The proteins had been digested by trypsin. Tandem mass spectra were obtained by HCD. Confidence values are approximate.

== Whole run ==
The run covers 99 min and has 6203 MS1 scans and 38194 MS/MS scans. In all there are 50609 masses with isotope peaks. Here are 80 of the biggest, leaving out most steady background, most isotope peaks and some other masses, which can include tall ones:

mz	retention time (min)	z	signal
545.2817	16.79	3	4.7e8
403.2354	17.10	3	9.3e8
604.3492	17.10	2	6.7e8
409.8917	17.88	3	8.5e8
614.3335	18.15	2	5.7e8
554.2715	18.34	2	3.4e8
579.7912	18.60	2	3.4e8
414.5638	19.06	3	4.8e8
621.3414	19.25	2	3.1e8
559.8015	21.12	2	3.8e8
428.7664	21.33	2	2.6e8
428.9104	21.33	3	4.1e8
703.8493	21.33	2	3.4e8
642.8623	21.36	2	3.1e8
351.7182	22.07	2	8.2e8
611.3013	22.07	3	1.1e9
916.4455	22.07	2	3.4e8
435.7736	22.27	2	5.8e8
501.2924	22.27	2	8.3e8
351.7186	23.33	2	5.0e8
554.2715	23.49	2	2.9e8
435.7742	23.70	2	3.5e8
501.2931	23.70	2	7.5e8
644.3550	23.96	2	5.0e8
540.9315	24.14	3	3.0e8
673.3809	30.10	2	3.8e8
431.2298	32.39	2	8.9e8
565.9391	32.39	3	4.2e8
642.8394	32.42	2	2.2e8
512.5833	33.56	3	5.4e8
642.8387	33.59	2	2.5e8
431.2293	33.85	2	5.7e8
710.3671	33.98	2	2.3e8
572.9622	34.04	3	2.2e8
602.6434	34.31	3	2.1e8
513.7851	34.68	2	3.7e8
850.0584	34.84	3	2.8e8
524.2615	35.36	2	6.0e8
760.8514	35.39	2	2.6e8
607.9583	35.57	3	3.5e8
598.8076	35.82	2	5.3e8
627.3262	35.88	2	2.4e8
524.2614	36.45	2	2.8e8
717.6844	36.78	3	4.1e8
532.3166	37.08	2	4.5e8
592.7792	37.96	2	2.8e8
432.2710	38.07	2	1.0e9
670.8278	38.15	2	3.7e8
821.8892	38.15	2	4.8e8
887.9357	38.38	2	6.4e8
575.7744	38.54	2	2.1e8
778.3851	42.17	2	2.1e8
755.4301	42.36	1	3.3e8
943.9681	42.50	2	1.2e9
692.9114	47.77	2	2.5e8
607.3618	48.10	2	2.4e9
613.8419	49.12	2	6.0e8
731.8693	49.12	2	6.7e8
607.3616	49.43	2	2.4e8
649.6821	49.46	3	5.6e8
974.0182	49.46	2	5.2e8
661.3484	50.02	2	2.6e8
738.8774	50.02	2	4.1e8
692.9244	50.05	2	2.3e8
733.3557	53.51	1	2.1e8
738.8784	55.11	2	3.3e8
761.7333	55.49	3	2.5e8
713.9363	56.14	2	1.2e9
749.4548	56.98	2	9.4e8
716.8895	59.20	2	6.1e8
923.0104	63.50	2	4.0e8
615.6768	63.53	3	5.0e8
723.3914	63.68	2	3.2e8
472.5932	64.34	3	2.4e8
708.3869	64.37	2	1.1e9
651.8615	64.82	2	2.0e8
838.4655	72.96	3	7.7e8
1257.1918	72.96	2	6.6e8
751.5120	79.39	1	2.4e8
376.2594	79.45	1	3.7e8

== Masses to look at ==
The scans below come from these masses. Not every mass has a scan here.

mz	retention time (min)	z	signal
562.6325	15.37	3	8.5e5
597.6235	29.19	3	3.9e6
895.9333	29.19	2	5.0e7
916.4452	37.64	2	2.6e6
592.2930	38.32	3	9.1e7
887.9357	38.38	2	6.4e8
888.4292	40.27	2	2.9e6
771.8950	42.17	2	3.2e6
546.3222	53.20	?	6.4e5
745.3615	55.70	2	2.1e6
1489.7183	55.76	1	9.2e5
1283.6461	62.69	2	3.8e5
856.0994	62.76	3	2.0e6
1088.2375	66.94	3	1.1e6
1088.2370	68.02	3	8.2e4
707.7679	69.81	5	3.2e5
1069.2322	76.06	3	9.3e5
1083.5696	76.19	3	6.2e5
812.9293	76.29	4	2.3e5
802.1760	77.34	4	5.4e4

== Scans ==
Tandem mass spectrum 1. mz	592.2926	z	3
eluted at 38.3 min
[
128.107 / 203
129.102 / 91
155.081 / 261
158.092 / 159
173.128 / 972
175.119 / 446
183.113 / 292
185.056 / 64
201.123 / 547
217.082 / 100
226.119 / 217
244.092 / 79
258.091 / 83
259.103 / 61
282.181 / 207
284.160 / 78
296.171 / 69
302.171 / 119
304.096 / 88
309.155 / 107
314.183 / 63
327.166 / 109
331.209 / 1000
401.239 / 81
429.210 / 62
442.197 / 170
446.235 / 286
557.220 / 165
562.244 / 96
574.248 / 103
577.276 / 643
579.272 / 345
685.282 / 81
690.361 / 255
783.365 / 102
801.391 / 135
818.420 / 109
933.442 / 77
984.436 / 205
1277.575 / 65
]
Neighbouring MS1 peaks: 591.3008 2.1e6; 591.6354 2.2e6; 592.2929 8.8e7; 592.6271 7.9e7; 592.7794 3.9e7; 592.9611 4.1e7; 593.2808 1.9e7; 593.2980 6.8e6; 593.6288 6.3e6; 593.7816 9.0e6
Assignments:
y1 +R	175.119
y3 +GV	331.209
y4 +D	446.235
y5 +M	577.276
y6 +I	690.361
y7 +Q	818.420
y8 +D	933.442
y12	1277.575
b2 +VT	201.123
b4 +VT	401.239
y1-NH3	158.092
y3-NH3	314.183
y4-NH3	429.210
y7-NH3	801.391
b2-H2O	183.113
b3-H2O	282.181
a2	173.128
int(PG)	155.081
int(TD)	217.082
int(PGA)	226.119
int(DQ)	244.092
int(TVT-H2O)	284.160
int(TVT)	302.171
int(MDG)	304.096
int(TPGA)	327.166
int(PGATD)	442.197
int(PGATDD)	557.220
Proposed peptides:
  VTVTPGATDDQIMDGVR - very high, 99%

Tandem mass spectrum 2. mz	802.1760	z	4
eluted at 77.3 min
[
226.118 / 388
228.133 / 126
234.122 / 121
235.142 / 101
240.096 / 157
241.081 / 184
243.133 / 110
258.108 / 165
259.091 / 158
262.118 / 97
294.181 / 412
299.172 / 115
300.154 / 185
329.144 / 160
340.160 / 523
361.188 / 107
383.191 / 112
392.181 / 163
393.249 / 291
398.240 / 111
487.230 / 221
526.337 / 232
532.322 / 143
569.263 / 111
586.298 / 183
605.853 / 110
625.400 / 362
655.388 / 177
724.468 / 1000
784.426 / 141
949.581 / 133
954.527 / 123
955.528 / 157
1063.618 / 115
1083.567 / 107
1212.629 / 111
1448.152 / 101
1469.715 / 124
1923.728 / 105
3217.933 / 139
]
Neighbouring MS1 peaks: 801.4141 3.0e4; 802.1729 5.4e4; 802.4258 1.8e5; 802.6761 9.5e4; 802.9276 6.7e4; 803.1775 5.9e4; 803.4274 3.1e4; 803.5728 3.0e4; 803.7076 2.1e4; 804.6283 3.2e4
Assignments:
y2 +FK	294.181
y3 +V	393.249
y5 +YV	655.388
y6 +E	784.426
y8 +GL	954.527
y9 +E	1083.567
y10 +E	1212.629
y13 +AGE	1469.715
b5	526.337
b6 +V	625.400
b7 +V	724.468
b9 +PQ	949.581
b10 +N	1063.618
b10^2	532.322
b11^2 +F	605.853
int(PQ)	226.118
int(NF-CO)	234.122
int(EQ-H2O)	240.096
int(EE-H2O)	241.081
int(LE)	243.133
int(EQ)	258.108
int(EE)	259.091
int(NF)	262.118
int(GQL)	299.172
int(VAE)	300.154
int(AEQ)	329.144
int(PQN)	340.160
int(NFV)	361.188
int(EYV)	392.181
int(GQLV)	398.240
int(PQNF)	487.230
int(PQNFV)	586.298
Proposed peptides:
  KGQLVVVPQNFVVAEQAGEEEGLEYVVFK - very high, 99%

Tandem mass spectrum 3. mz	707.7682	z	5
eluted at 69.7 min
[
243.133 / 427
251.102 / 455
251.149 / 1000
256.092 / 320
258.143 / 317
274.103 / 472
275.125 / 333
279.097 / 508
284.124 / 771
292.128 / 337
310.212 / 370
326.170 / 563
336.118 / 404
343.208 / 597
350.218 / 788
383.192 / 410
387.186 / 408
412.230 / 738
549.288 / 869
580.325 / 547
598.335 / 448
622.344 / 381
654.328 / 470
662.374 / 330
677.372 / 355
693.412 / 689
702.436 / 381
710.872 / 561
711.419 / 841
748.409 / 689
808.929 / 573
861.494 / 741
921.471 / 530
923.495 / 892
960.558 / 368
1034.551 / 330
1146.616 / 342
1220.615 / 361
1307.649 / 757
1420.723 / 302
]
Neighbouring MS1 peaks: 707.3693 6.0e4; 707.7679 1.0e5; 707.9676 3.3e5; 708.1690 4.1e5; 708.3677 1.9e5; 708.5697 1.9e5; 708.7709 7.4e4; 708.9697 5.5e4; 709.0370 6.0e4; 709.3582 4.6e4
Assignments:
y3 +HQK	412.230
y4 +H	549.288
y5 +I	662.374
y7 +MQ	921.471
y8 +I	1034.551
y10 +GE	1220.615
y11 +S	1307.649
y11^2	654.328
y12 +I	1420.723
y12^2	710.872
y14^2 +PV	808.929
b2 +LH	251.149
b3 +V	350.218
b5 +FT	598.335
b6 +L	711.419
b8 +PD	923.495
y2-NH3	258.143
b5-H2O	580.325
b6-H2O	693.412
int(LE)	243.133
int(YD-CO)	251.102
int(SGE-H2O)	256.092
int(SGE)	274.103
int(HH)	275.125
int(YD)	279.097
int(YGA)	292.128
int(PVI)	310.212
int(LPD)	326.170
int(DYG)	336.118
int(ISGE)	387.186
Proposed peptides:
  LHVFTLPDLAYDYGALEPVISGEIMQIHHQK - high, 90%

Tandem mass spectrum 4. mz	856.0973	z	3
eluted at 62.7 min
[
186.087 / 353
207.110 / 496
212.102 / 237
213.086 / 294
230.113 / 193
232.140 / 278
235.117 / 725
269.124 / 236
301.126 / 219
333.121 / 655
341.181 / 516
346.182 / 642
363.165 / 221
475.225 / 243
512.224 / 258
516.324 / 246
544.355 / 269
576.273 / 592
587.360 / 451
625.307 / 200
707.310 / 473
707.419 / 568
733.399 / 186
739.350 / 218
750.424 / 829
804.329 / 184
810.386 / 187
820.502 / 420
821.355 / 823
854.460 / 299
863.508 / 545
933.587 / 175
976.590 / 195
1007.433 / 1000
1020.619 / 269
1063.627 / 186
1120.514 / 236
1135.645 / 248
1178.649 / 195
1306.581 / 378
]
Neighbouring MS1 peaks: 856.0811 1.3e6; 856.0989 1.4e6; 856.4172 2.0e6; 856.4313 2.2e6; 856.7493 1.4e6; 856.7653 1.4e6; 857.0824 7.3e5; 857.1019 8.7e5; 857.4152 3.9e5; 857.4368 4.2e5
Assignments:
y3 +GNR	346.182
y4 +E	475.225
y5 +T	576.273
y6 +M	707.310
y7 +N	821.355
y8 +W	1007.433
y9 +I	1120.514
y11 +GE	1306.581
y7-NH3	804.329
a2	207.110
int(PDK)	341.181
Proposed peptides:
  YAKTEPDKLTLGEIWNMTEGNR - high, 90%

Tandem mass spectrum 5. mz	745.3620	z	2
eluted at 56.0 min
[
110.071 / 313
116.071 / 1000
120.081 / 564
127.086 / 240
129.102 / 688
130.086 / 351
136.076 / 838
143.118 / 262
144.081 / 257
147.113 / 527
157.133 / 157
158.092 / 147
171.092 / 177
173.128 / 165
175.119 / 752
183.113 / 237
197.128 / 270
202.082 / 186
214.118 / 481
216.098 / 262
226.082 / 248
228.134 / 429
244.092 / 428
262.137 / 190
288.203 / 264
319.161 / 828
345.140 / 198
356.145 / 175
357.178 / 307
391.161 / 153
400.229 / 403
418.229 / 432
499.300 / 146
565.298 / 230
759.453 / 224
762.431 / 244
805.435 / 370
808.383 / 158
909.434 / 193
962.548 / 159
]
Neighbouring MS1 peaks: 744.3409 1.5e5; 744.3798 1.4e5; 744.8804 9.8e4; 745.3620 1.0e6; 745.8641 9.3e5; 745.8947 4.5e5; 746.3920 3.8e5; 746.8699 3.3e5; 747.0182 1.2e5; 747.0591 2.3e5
Assignments:
y1 +K	147.113
y2 +D	262.137
y3 +G	319.161
y4 +V	418.229
y5 +F	565.298
y7 +NE	808.383
y8 +T	909.434
y1-H2O	129.102
y1-NH3	130.086
a2	197.128
int(NET)	345.140
int(LNE)	357.178
int(NEF)	391.161
immonium F	120.081
Proposed peptides:
  [Gln->pyro-Glu]-QLLNETNEFVGDK - very high, 99%

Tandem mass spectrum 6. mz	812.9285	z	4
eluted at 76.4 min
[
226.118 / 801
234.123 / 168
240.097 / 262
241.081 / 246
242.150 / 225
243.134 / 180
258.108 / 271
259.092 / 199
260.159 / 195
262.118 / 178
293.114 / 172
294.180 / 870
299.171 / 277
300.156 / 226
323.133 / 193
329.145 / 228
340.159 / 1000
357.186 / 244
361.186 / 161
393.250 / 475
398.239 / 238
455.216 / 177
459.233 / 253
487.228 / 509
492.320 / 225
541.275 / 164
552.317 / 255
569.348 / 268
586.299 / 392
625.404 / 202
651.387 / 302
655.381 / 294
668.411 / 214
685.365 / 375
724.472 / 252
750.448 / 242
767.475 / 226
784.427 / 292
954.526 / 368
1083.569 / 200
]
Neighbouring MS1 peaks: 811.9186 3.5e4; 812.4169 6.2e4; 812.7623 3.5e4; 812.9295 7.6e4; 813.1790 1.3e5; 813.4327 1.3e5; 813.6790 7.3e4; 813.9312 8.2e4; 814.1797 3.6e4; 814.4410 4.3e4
Assignments:
y2 +FK	294.180
y3 +V	393.250
y4 +V	492.320
y5 +Y	655.381
y6 +E	784.427
y8 +GL	954.526
y9 +E	1083.569
b3 +K[Carbamyl]GQ	357.186
b5 +LV	569.348
b6 +V	668.411
b7 +V	767.475
b3-NH3	340.159
b5-NH3	552.317
b6-NH3	651.387
b7-NH3	750.448
int(PQ)	226.118
int(NF-CO)	234.123
int(EQ-H2O)	240.097
int(EE-H2O)	241.081
int(QL)	242.150
int(LE)	243.134
int(EQ)	258.108
int(EE)	259.092
int(NF)	262.118
int(EY)	293.114
int(GQL)	299.171
int(VAE)	300.156
int(AEQ)	329.145
int(NFV)	361.186
int(GQLV)	398.239
int(PQNF)	487.228
int(PQNFV)	586.299
int(PQNFVV)	685.365
Proposed peptides:
  K[Carbamyl]GQLVVVPQNFVVAEQAGEEEGLEYVVFK - very low, 35%
  other - moderate, 65%

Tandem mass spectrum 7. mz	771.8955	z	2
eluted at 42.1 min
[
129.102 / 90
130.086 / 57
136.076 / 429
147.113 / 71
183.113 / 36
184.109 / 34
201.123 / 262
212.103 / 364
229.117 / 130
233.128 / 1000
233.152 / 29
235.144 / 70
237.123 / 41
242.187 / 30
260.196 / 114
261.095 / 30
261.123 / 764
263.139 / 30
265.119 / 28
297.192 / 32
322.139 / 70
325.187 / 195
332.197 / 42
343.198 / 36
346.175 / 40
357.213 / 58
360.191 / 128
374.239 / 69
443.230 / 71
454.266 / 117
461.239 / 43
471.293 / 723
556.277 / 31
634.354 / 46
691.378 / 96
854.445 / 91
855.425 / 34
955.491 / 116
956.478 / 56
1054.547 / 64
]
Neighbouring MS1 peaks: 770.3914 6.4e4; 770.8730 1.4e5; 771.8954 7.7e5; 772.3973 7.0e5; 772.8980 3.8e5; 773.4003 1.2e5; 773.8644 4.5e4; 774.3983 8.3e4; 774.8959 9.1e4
Assignments:
y1 +K	147.113
y2 +L	260.196
y3 +N	374.239
y4 +P	471.293
y5 +Y	634.354
y6 +G	691.378
y7 +Y	854.445
y8 +T	955.491
y9 +V	1054.547
b2 +VE	229.117
y1-H2O	129.102
y1-NH3	130.086
y2-H2O	242.187
y3-NH3	357.213
y4-NH3	454.266
a2	201.123
int(PN-CO)	184.109
int(PN)	212.103
int(PY-CO)	233.128
int(YV-CO)	235.144
int(TY-CO)	237.123
int(PY)	261.123
int(YV)	263.139
int(TY)	265.119
int(TYG)	322.139
int(PNL)	325.187
int(PYV)	360.191
int(PYVT)	461.239
immonium Y	136.076
Proposed peptides:
  VEPYVTYGYPNLK - very high, 99%

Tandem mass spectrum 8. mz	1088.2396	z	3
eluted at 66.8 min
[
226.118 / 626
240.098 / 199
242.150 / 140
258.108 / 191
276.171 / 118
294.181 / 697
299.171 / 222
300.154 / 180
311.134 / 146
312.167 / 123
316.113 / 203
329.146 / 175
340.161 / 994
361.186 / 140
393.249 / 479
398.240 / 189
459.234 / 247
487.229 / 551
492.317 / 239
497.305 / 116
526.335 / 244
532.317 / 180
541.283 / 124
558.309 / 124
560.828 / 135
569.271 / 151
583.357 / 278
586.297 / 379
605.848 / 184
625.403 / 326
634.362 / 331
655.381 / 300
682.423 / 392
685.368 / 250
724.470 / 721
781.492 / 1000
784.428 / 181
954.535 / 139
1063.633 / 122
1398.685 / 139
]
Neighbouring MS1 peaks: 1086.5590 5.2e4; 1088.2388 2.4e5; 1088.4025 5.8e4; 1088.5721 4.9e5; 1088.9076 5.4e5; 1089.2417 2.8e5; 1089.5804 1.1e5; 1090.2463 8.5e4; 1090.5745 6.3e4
Assignments:
y2 +FK	294.181
y3 +V	393.249
y4 +V	492.317
y5 +Y	655.381
y6 +E	784.428
y8 +GL	954.535
y12	1398.685
b5	583.357
b6 +V	682.423
b7 +V	781.492
b10^2 +PQN	560.828
b11^2 +F	634.362
y2-H2O	276.171
b2-NH3	226.118
int(EQ-H2O)	240.098
int(QL)	242.150
int(EQ)	258.108
int(GQL)	299.171
int(VAE)	300.154
int(AEQ-H2O)	311.134
int(GEE)	316.113
int(AEQ)	329.146
int(PQN)	340.161
int(NFV)	361.186
int(GQLV)	398.240
int(PQNF)	487.229
int(PQNFV)	586.297
int(PQNFVV)	685.368
Proposed peptides:
  K[Carbamidomethyl]GQLVVVPQNFVVAEQAGEEEGLEYVVFK - very low, 20%
  [Carbamidomethyl]-KGQLVVVPQNFVVAEQAGEEEGLEYVVFK - very low, 10%
  other - moderate, 70%

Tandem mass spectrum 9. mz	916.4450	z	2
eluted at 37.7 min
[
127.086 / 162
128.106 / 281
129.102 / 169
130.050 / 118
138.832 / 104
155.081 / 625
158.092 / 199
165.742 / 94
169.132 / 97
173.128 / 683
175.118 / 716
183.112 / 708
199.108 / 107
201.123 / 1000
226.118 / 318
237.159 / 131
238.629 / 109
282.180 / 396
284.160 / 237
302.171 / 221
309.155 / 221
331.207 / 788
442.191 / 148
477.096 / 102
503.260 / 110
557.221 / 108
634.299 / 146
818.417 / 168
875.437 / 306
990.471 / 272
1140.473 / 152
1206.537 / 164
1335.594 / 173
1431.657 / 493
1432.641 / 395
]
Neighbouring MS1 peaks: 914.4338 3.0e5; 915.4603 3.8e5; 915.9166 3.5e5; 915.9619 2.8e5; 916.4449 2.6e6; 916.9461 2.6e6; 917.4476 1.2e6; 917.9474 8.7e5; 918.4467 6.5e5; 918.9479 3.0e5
Against scan 1, this peptide measures about 57.02 Da heavier. Shared peaks include scan 1's b2, y1 and y3. Shifted by that mass: that scan's y4 to 503.260, y5 to 634.299, y7 to 875.437, y8 to 990.471.
Assignments:
y1 +R	175.118
y3 +GV	331.207
y4 +D[Carbamidomethyl]	503.260
y5 +M	634.299
y7 +QI	875.437
y8 +D	990.471
y10 +TD	1206.537
y13 +PGA	1431.657
b2 +VT	201.123
y1-NH3	158.092
b2-H2O	183.112
b3-H2O	282.180
a2	173.128
int(PG-CO)	127.086
int(PG)	155.081
int(TP)	199.108
int(PGA)	226.118
int(TVT-H2O)	284.160
int(TVT)	302.171
int(PGATD)	442.191
int(PGATDD)	557.221
Proposed peptides:
  VTVTPGATDDQIMD[Carbamidomethyl]GVR - moderate, 65%
  VTVTPGATDDQIM[Carbamidomethyl]DGVR - very low, 10%
  other - very low, 25%

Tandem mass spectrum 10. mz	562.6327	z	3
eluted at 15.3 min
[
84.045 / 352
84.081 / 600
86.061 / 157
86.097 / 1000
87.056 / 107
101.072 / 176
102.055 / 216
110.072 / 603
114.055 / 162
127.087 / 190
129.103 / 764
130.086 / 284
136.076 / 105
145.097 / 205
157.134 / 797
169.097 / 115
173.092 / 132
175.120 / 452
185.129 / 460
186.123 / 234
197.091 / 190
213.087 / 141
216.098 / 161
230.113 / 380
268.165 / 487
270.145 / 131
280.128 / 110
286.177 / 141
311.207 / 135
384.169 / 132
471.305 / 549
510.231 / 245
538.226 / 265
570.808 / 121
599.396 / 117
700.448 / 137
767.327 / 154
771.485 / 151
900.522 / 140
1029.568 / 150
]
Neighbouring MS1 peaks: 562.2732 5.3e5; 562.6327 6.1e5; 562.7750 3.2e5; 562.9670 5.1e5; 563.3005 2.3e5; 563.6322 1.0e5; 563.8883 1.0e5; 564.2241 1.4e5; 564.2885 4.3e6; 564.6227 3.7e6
Assignments:
y1 +R	175.120
y4 +PAK	471.305
y5 +K	599.396
y6 +T	700.448
y7 +A	771.485
y8 +E	900.522
y9 +E	1029.568
b1 +[Acetyl]-A	114.055
y10-NH3^2	570.808
b2-H2O	197.091
a1	86.061
immonium E-H2O	84.045
immonium K-NH3	84.081
immonium N	87.056
immonium Q	101.072
immonium E	102.055
Proposed peptides:
  [Acetyl]-ATTNVQEEATKPAKR - very high, 99%

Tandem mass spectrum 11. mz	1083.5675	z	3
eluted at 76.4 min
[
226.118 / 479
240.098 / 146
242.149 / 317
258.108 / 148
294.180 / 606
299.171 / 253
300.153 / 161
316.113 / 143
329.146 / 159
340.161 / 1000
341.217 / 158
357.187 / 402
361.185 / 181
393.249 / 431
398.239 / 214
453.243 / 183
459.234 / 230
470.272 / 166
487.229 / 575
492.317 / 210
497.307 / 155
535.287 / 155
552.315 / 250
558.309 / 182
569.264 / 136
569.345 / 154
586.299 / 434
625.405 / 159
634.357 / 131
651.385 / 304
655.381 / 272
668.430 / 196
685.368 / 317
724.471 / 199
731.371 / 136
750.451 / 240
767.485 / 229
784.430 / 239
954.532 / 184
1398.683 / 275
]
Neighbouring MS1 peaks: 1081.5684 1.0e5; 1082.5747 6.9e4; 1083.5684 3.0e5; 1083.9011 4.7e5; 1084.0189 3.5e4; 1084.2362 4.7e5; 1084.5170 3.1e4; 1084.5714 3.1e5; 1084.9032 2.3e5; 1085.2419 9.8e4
Assignments:
y2 +FK	294.180
y3 +V	393.249
y4 +V	492.317
y5 +Y	655.381
y6 +E	784.430
y8 +GL	954.532
y12	1398.683
b3 +K[Carbamyl]GQ	357.187
b4 +L	470.272
b5 +V	569.345
b7 +VV	767.485
b3-NH3	340.161
b4-NH3	453.243
b5-NH3	552.315
b6-NH3	651.385
b7-NH3	750.451
int(PQ)	226.118
int(EQ-H2O)	240.098
int(QL)	242.149
int(EQ)	258.108
int(GQL)	299.171
int(VAE)	300.153
int(GEE)	316.113
int(AEQ)	329.146
int(QLV)	341.217
int(NFV)	361.185
int(GQLV)	398.239
int(PQNF)	487.229
int(PQNFV)	586.299
int(PQNFVV)	685.368
Proposed peptides:
  K[Carbamyl]GQLVVVPQNFVVAEQAGEEEGLEYVVFK - low, 40%
  other - low, 60%

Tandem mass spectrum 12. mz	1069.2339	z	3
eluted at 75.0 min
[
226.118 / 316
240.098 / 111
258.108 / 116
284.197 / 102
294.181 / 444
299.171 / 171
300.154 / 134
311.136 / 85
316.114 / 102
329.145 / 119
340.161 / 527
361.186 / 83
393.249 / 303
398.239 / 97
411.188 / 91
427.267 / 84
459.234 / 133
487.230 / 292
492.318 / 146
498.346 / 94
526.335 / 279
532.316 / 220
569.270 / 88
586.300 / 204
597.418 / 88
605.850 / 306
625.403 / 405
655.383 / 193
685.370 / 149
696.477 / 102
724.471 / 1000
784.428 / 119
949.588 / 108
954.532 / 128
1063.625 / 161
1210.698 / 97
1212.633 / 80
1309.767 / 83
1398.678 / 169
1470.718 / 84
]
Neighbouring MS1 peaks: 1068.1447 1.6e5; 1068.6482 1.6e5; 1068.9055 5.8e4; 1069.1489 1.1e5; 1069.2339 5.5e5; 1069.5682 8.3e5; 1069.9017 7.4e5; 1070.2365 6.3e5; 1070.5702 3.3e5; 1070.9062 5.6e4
Same neutral mass as scan 2, at another charge, but 2 min earlier. Shared peaks include that scan's b10, b10^2, b11^2, y2, y3, y5, y6 and y8.
Assignments:
y2 +FK	294.181
y3 +V	393.249
y4 +V	492.318
y5 +Y	655.383
y6 +E	784.428
y8 +GL	954.532
y12	1398.678
b4	427.267
b5 +V	526.335
b6 +V	625.403
b7 +V	724.471
b9 +PQ	949.588
b10 +N	1063.625
b10^2	532.316
b11 +F	1210.698
b11^2	605.850
b12 +V	1309.767
a7	696.477
int(PQ)	226.118
int(EQ-H2O)	240.098
int(EQ)	258.108
int(GQL)	299.171
int(VAE)	300.154
int(AEQ-H2O)	311.136
int(GEE)	316.114
int(AEQ)	329.145
int(PQN)	340.161
int(NFV)	361.186
int(GQLV)	398.239
int(PQNF)	487.230
int(PQNFV)	586.300
int(PQNFVV)	685.370
Proposed peptides:
  KGQLVVVPQNFVVAEQAGEEEGLEYVVFK - very high, 99%

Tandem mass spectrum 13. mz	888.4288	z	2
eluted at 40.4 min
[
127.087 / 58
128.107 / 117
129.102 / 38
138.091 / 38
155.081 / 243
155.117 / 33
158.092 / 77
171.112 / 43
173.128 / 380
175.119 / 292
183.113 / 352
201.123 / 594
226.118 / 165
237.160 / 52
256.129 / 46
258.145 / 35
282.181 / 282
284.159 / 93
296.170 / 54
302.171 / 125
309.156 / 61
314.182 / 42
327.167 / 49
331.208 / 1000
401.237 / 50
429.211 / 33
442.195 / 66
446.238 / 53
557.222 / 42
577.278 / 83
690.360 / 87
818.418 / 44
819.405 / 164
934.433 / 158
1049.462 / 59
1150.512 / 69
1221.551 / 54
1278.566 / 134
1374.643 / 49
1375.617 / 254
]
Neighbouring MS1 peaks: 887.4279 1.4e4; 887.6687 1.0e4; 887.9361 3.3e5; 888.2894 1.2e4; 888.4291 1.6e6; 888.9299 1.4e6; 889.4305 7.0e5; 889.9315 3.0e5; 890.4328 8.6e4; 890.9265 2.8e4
Compared with scan 1, the neutral mass is about 0.99 Da heavier. Shared peaks include that scan's b2, b4, y1, y3, y4, y5 and y6. Moved by the same mass: scan 1's y7 to 819.405, y8 to 934.433, y12 to 1278.566.
Assignments:
y1 +R	175.119
y3 +GV	331.208
y4 +D	446.238
y5 +M	577.278
y6 +I	690.360
y7 +Q[Deamidated]	819.405
y8 +D	934.433
y9 +D	1049.462
y10 +T	1150.512
y11 +A	1221.551
y12 +G	1278.566
y13 +P	1375.617
b2 +VT	201.123
b4 +VT	401.237
y1-NH3	158.092
y3-NH3	314.182
y4-NH3	429.211
b2-H2O	183.113
b3-H2O	282.181
a2	173.128
int(PG-CO)	127.087
int(PG)	155.081
int(PGA)	226.118
int(TPG)	256.129
int(TVT-H2O)	284.159
int(TVT)	302.171
int(TPGA)	327.167
int(PGATD)	442.195
int(PGATDD)	557.222
Proposed peptides:
  VTVTPGATDDQ[Deamidated]IMDGVR - very high, 98%

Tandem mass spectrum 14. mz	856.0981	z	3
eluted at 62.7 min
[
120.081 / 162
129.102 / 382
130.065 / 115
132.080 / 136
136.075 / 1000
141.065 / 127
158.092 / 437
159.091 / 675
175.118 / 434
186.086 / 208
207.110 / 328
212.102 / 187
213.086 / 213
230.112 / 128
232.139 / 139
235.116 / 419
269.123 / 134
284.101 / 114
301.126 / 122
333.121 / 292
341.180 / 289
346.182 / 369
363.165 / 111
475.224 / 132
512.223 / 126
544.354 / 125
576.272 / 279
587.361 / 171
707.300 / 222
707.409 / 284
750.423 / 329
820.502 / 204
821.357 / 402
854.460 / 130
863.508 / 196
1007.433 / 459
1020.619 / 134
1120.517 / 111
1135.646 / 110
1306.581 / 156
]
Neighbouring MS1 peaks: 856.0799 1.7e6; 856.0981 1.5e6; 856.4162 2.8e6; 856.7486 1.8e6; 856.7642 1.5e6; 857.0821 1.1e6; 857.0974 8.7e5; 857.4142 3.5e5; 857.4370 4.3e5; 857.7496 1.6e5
Same precursor as scan 4 and at about the same time. The peaks in common include scan 4's y3, y4, y5, y7, y8, y9 and y11.
Assignments:
y1 +R	175.118
y3 +GN	346.182
y4 +E	475.224
y5 +T	576.272
y7 +NM	821.357
y8 +W	1007.433
y9 +I	1120.517
y11 +GE	1306.581
y1-NH3	158.092
a2	207.110
int(PD)	213.086
int(WN)	301.126
int(PDK)	341.180
immonium Y	136.075
immonium W	159.091
Proposed peptides:
  YAKTEPDKLTLGEIWNMTEGNR - high, 90%

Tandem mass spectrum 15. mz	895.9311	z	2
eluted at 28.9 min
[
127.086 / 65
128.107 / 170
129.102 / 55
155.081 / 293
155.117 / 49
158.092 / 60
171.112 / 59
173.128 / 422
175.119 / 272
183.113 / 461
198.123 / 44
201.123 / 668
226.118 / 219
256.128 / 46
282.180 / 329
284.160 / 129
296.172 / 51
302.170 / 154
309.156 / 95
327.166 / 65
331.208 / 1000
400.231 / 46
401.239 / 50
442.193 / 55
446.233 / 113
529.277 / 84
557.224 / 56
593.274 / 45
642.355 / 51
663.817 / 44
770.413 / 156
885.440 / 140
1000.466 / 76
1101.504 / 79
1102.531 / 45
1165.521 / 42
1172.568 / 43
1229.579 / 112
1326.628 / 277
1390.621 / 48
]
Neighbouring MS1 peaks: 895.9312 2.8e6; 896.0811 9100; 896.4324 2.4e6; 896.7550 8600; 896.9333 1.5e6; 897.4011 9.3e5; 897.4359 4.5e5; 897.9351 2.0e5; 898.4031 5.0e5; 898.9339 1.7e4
Against scan 1, this peptide measures about 15.99 Da heavier. Shared peaks include scan 1's b2, b4, y1, y3 and y4. Moved by the same mass: that scan's y5 to 593.274.
Assignments:
y1 +R	175.119
y3 +GV	331.208
y4 +D	446.233
y5 +M[Oxidation]	593.274
y10	1165.521
y13 +PGA	1390.621
b2 +VT	201.123
b4 +VT	401.239
y1-NH3	158.092
y6-CH4SO	642.355
y7-CH4SO	770.413
y8-CH4SO	885.440
y9-CH4SO	1000.466
y12-CH4SO	1229.579
y13-CH4SO	1326.628
b2-H2O	183.113
b3-H2O	282.180
a2	173.128
int(PG-CO)	127.086
int(PG)	155.081
int(PGA)	226.118
int(TPG)	256.128
int(TVT-H2O)	284.160
int(TVT)	302.170
int(TPGA)	327.166
int(PGATD)	442.193
int(PGATDD)	557.224
Proposed peptides:
  VTVTPGATDDQIM[Oxidation]DGVR - high, 90%

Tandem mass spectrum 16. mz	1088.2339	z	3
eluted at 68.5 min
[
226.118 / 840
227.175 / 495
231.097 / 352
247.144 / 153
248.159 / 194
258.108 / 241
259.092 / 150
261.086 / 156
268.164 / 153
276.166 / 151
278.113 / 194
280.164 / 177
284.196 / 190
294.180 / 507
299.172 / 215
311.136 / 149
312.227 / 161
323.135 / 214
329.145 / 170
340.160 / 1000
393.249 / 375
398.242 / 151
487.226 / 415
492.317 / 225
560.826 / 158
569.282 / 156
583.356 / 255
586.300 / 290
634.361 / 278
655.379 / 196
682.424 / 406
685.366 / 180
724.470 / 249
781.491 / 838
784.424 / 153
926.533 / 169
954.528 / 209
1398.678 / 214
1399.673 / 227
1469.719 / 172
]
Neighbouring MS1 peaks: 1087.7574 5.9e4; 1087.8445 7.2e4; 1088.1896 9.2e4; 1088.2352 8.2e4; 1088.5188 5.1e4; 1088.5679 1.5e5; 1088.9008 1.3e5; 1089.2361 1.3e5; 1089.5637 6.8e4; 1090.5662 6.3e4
Assignments:
y2 +FK	294.180
y3 +V	393.249
y4 +V	492.317
y5 +Y	655.379
y6 +E	784.424
y8 +GL	954.528
y12	1398.678
y13 +A	1469.719
b5	583.356
b6 +V	682.424
b7 +V	781.491
b10^2 +PQN	560.826
b11^2 +F	634.361
b2-NH3	226.118
int(EE-CO)	231.097
int(FV)	247.144
int(EQ)	258.108
int(EE)	259.092
int(GQL)	299.172
int(AEQ-H2O)	311.136
int(LVV)	312.227
int(AEQ)	329.145
int(PQN)	340.160
int(GQLV)	398.242
int(PQNF)	487.226
int(PQNFV)	586.300
int(PQNFVV)	685.366
y12+i	1399.673
Proposed peptides:
  K[Carbamidomethyl]GQLVVVPQNFVVAEQAGEEEGLEYVVFK - very low, 20%
  [Carbamidomethyl]-KGQLVVVPQNFVVAEQAGEEEGLEYVVFK - very low, 15%
  other - moderate, 65%

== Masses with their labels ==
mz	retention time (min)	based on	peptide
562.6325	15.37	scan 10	[Acetyl]-ATTNVQEEATKPAKR
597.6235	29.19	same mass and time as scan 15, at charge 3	VTVTPGATDDQIM[Oxidation]DGVR
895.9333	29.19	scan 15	VTVTPGATDDQIM[Oxidation]DGVR
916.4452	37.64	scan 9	VTVTPGATDDQIMD[Carbamidomethyl]GVR (uncertain)
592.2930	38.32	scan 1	VTVTPGATDDQIMDGVR
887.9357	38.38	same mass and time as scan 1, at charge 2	VTVTPGATDDQIMDGVR
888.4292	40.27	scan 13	VTVTPGATDDQ[Deamidated]IMDGVR
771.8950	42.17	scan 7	VEPYVTYGYPNLK
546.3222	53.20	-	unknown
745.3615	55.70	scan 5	[Gln->pyro-Glu]-QLLNETNEFVGDK
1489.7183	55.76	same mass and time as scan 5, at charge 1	[Gln->pyro-Glu]-QLLNETNEFVGDK
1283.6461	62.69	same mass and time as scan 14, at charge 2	YAKTEPDKLTLGEIWNMTEGNR
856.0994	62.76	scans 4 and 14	YAKTEPDKLTLGEIWNMTEGNR
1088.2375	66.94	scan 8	K[Carbamidomethyl]GQLVVVPQNFVVAEQAGEEEGLEYVVFK (only a guess)
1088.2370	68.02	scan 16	K[Carbamidomethyl]GQLVVVPQNFVVAEQAGEEEGLEYVVFK (only a guess)
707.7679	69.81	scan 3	LHVFTLPDLAYDYGALEPVISGEIMQIHHQK
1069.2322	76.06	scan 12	KGQLVVVPQNFVVAEQAGEEEGLEYVVFK
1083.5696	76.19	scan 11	K[Carbamyl]GQLVVVPQNFVVAEQAGEEEGLEYVVFK (only a guess)
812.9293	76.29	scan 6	K[Carbamyl]GQLVVVPQNFVVAEQAGEEEGLEYVVFK (only a guess)
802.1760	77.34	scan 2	KGQLVVVPQNFVVAEQAGEEEGLEYVVFK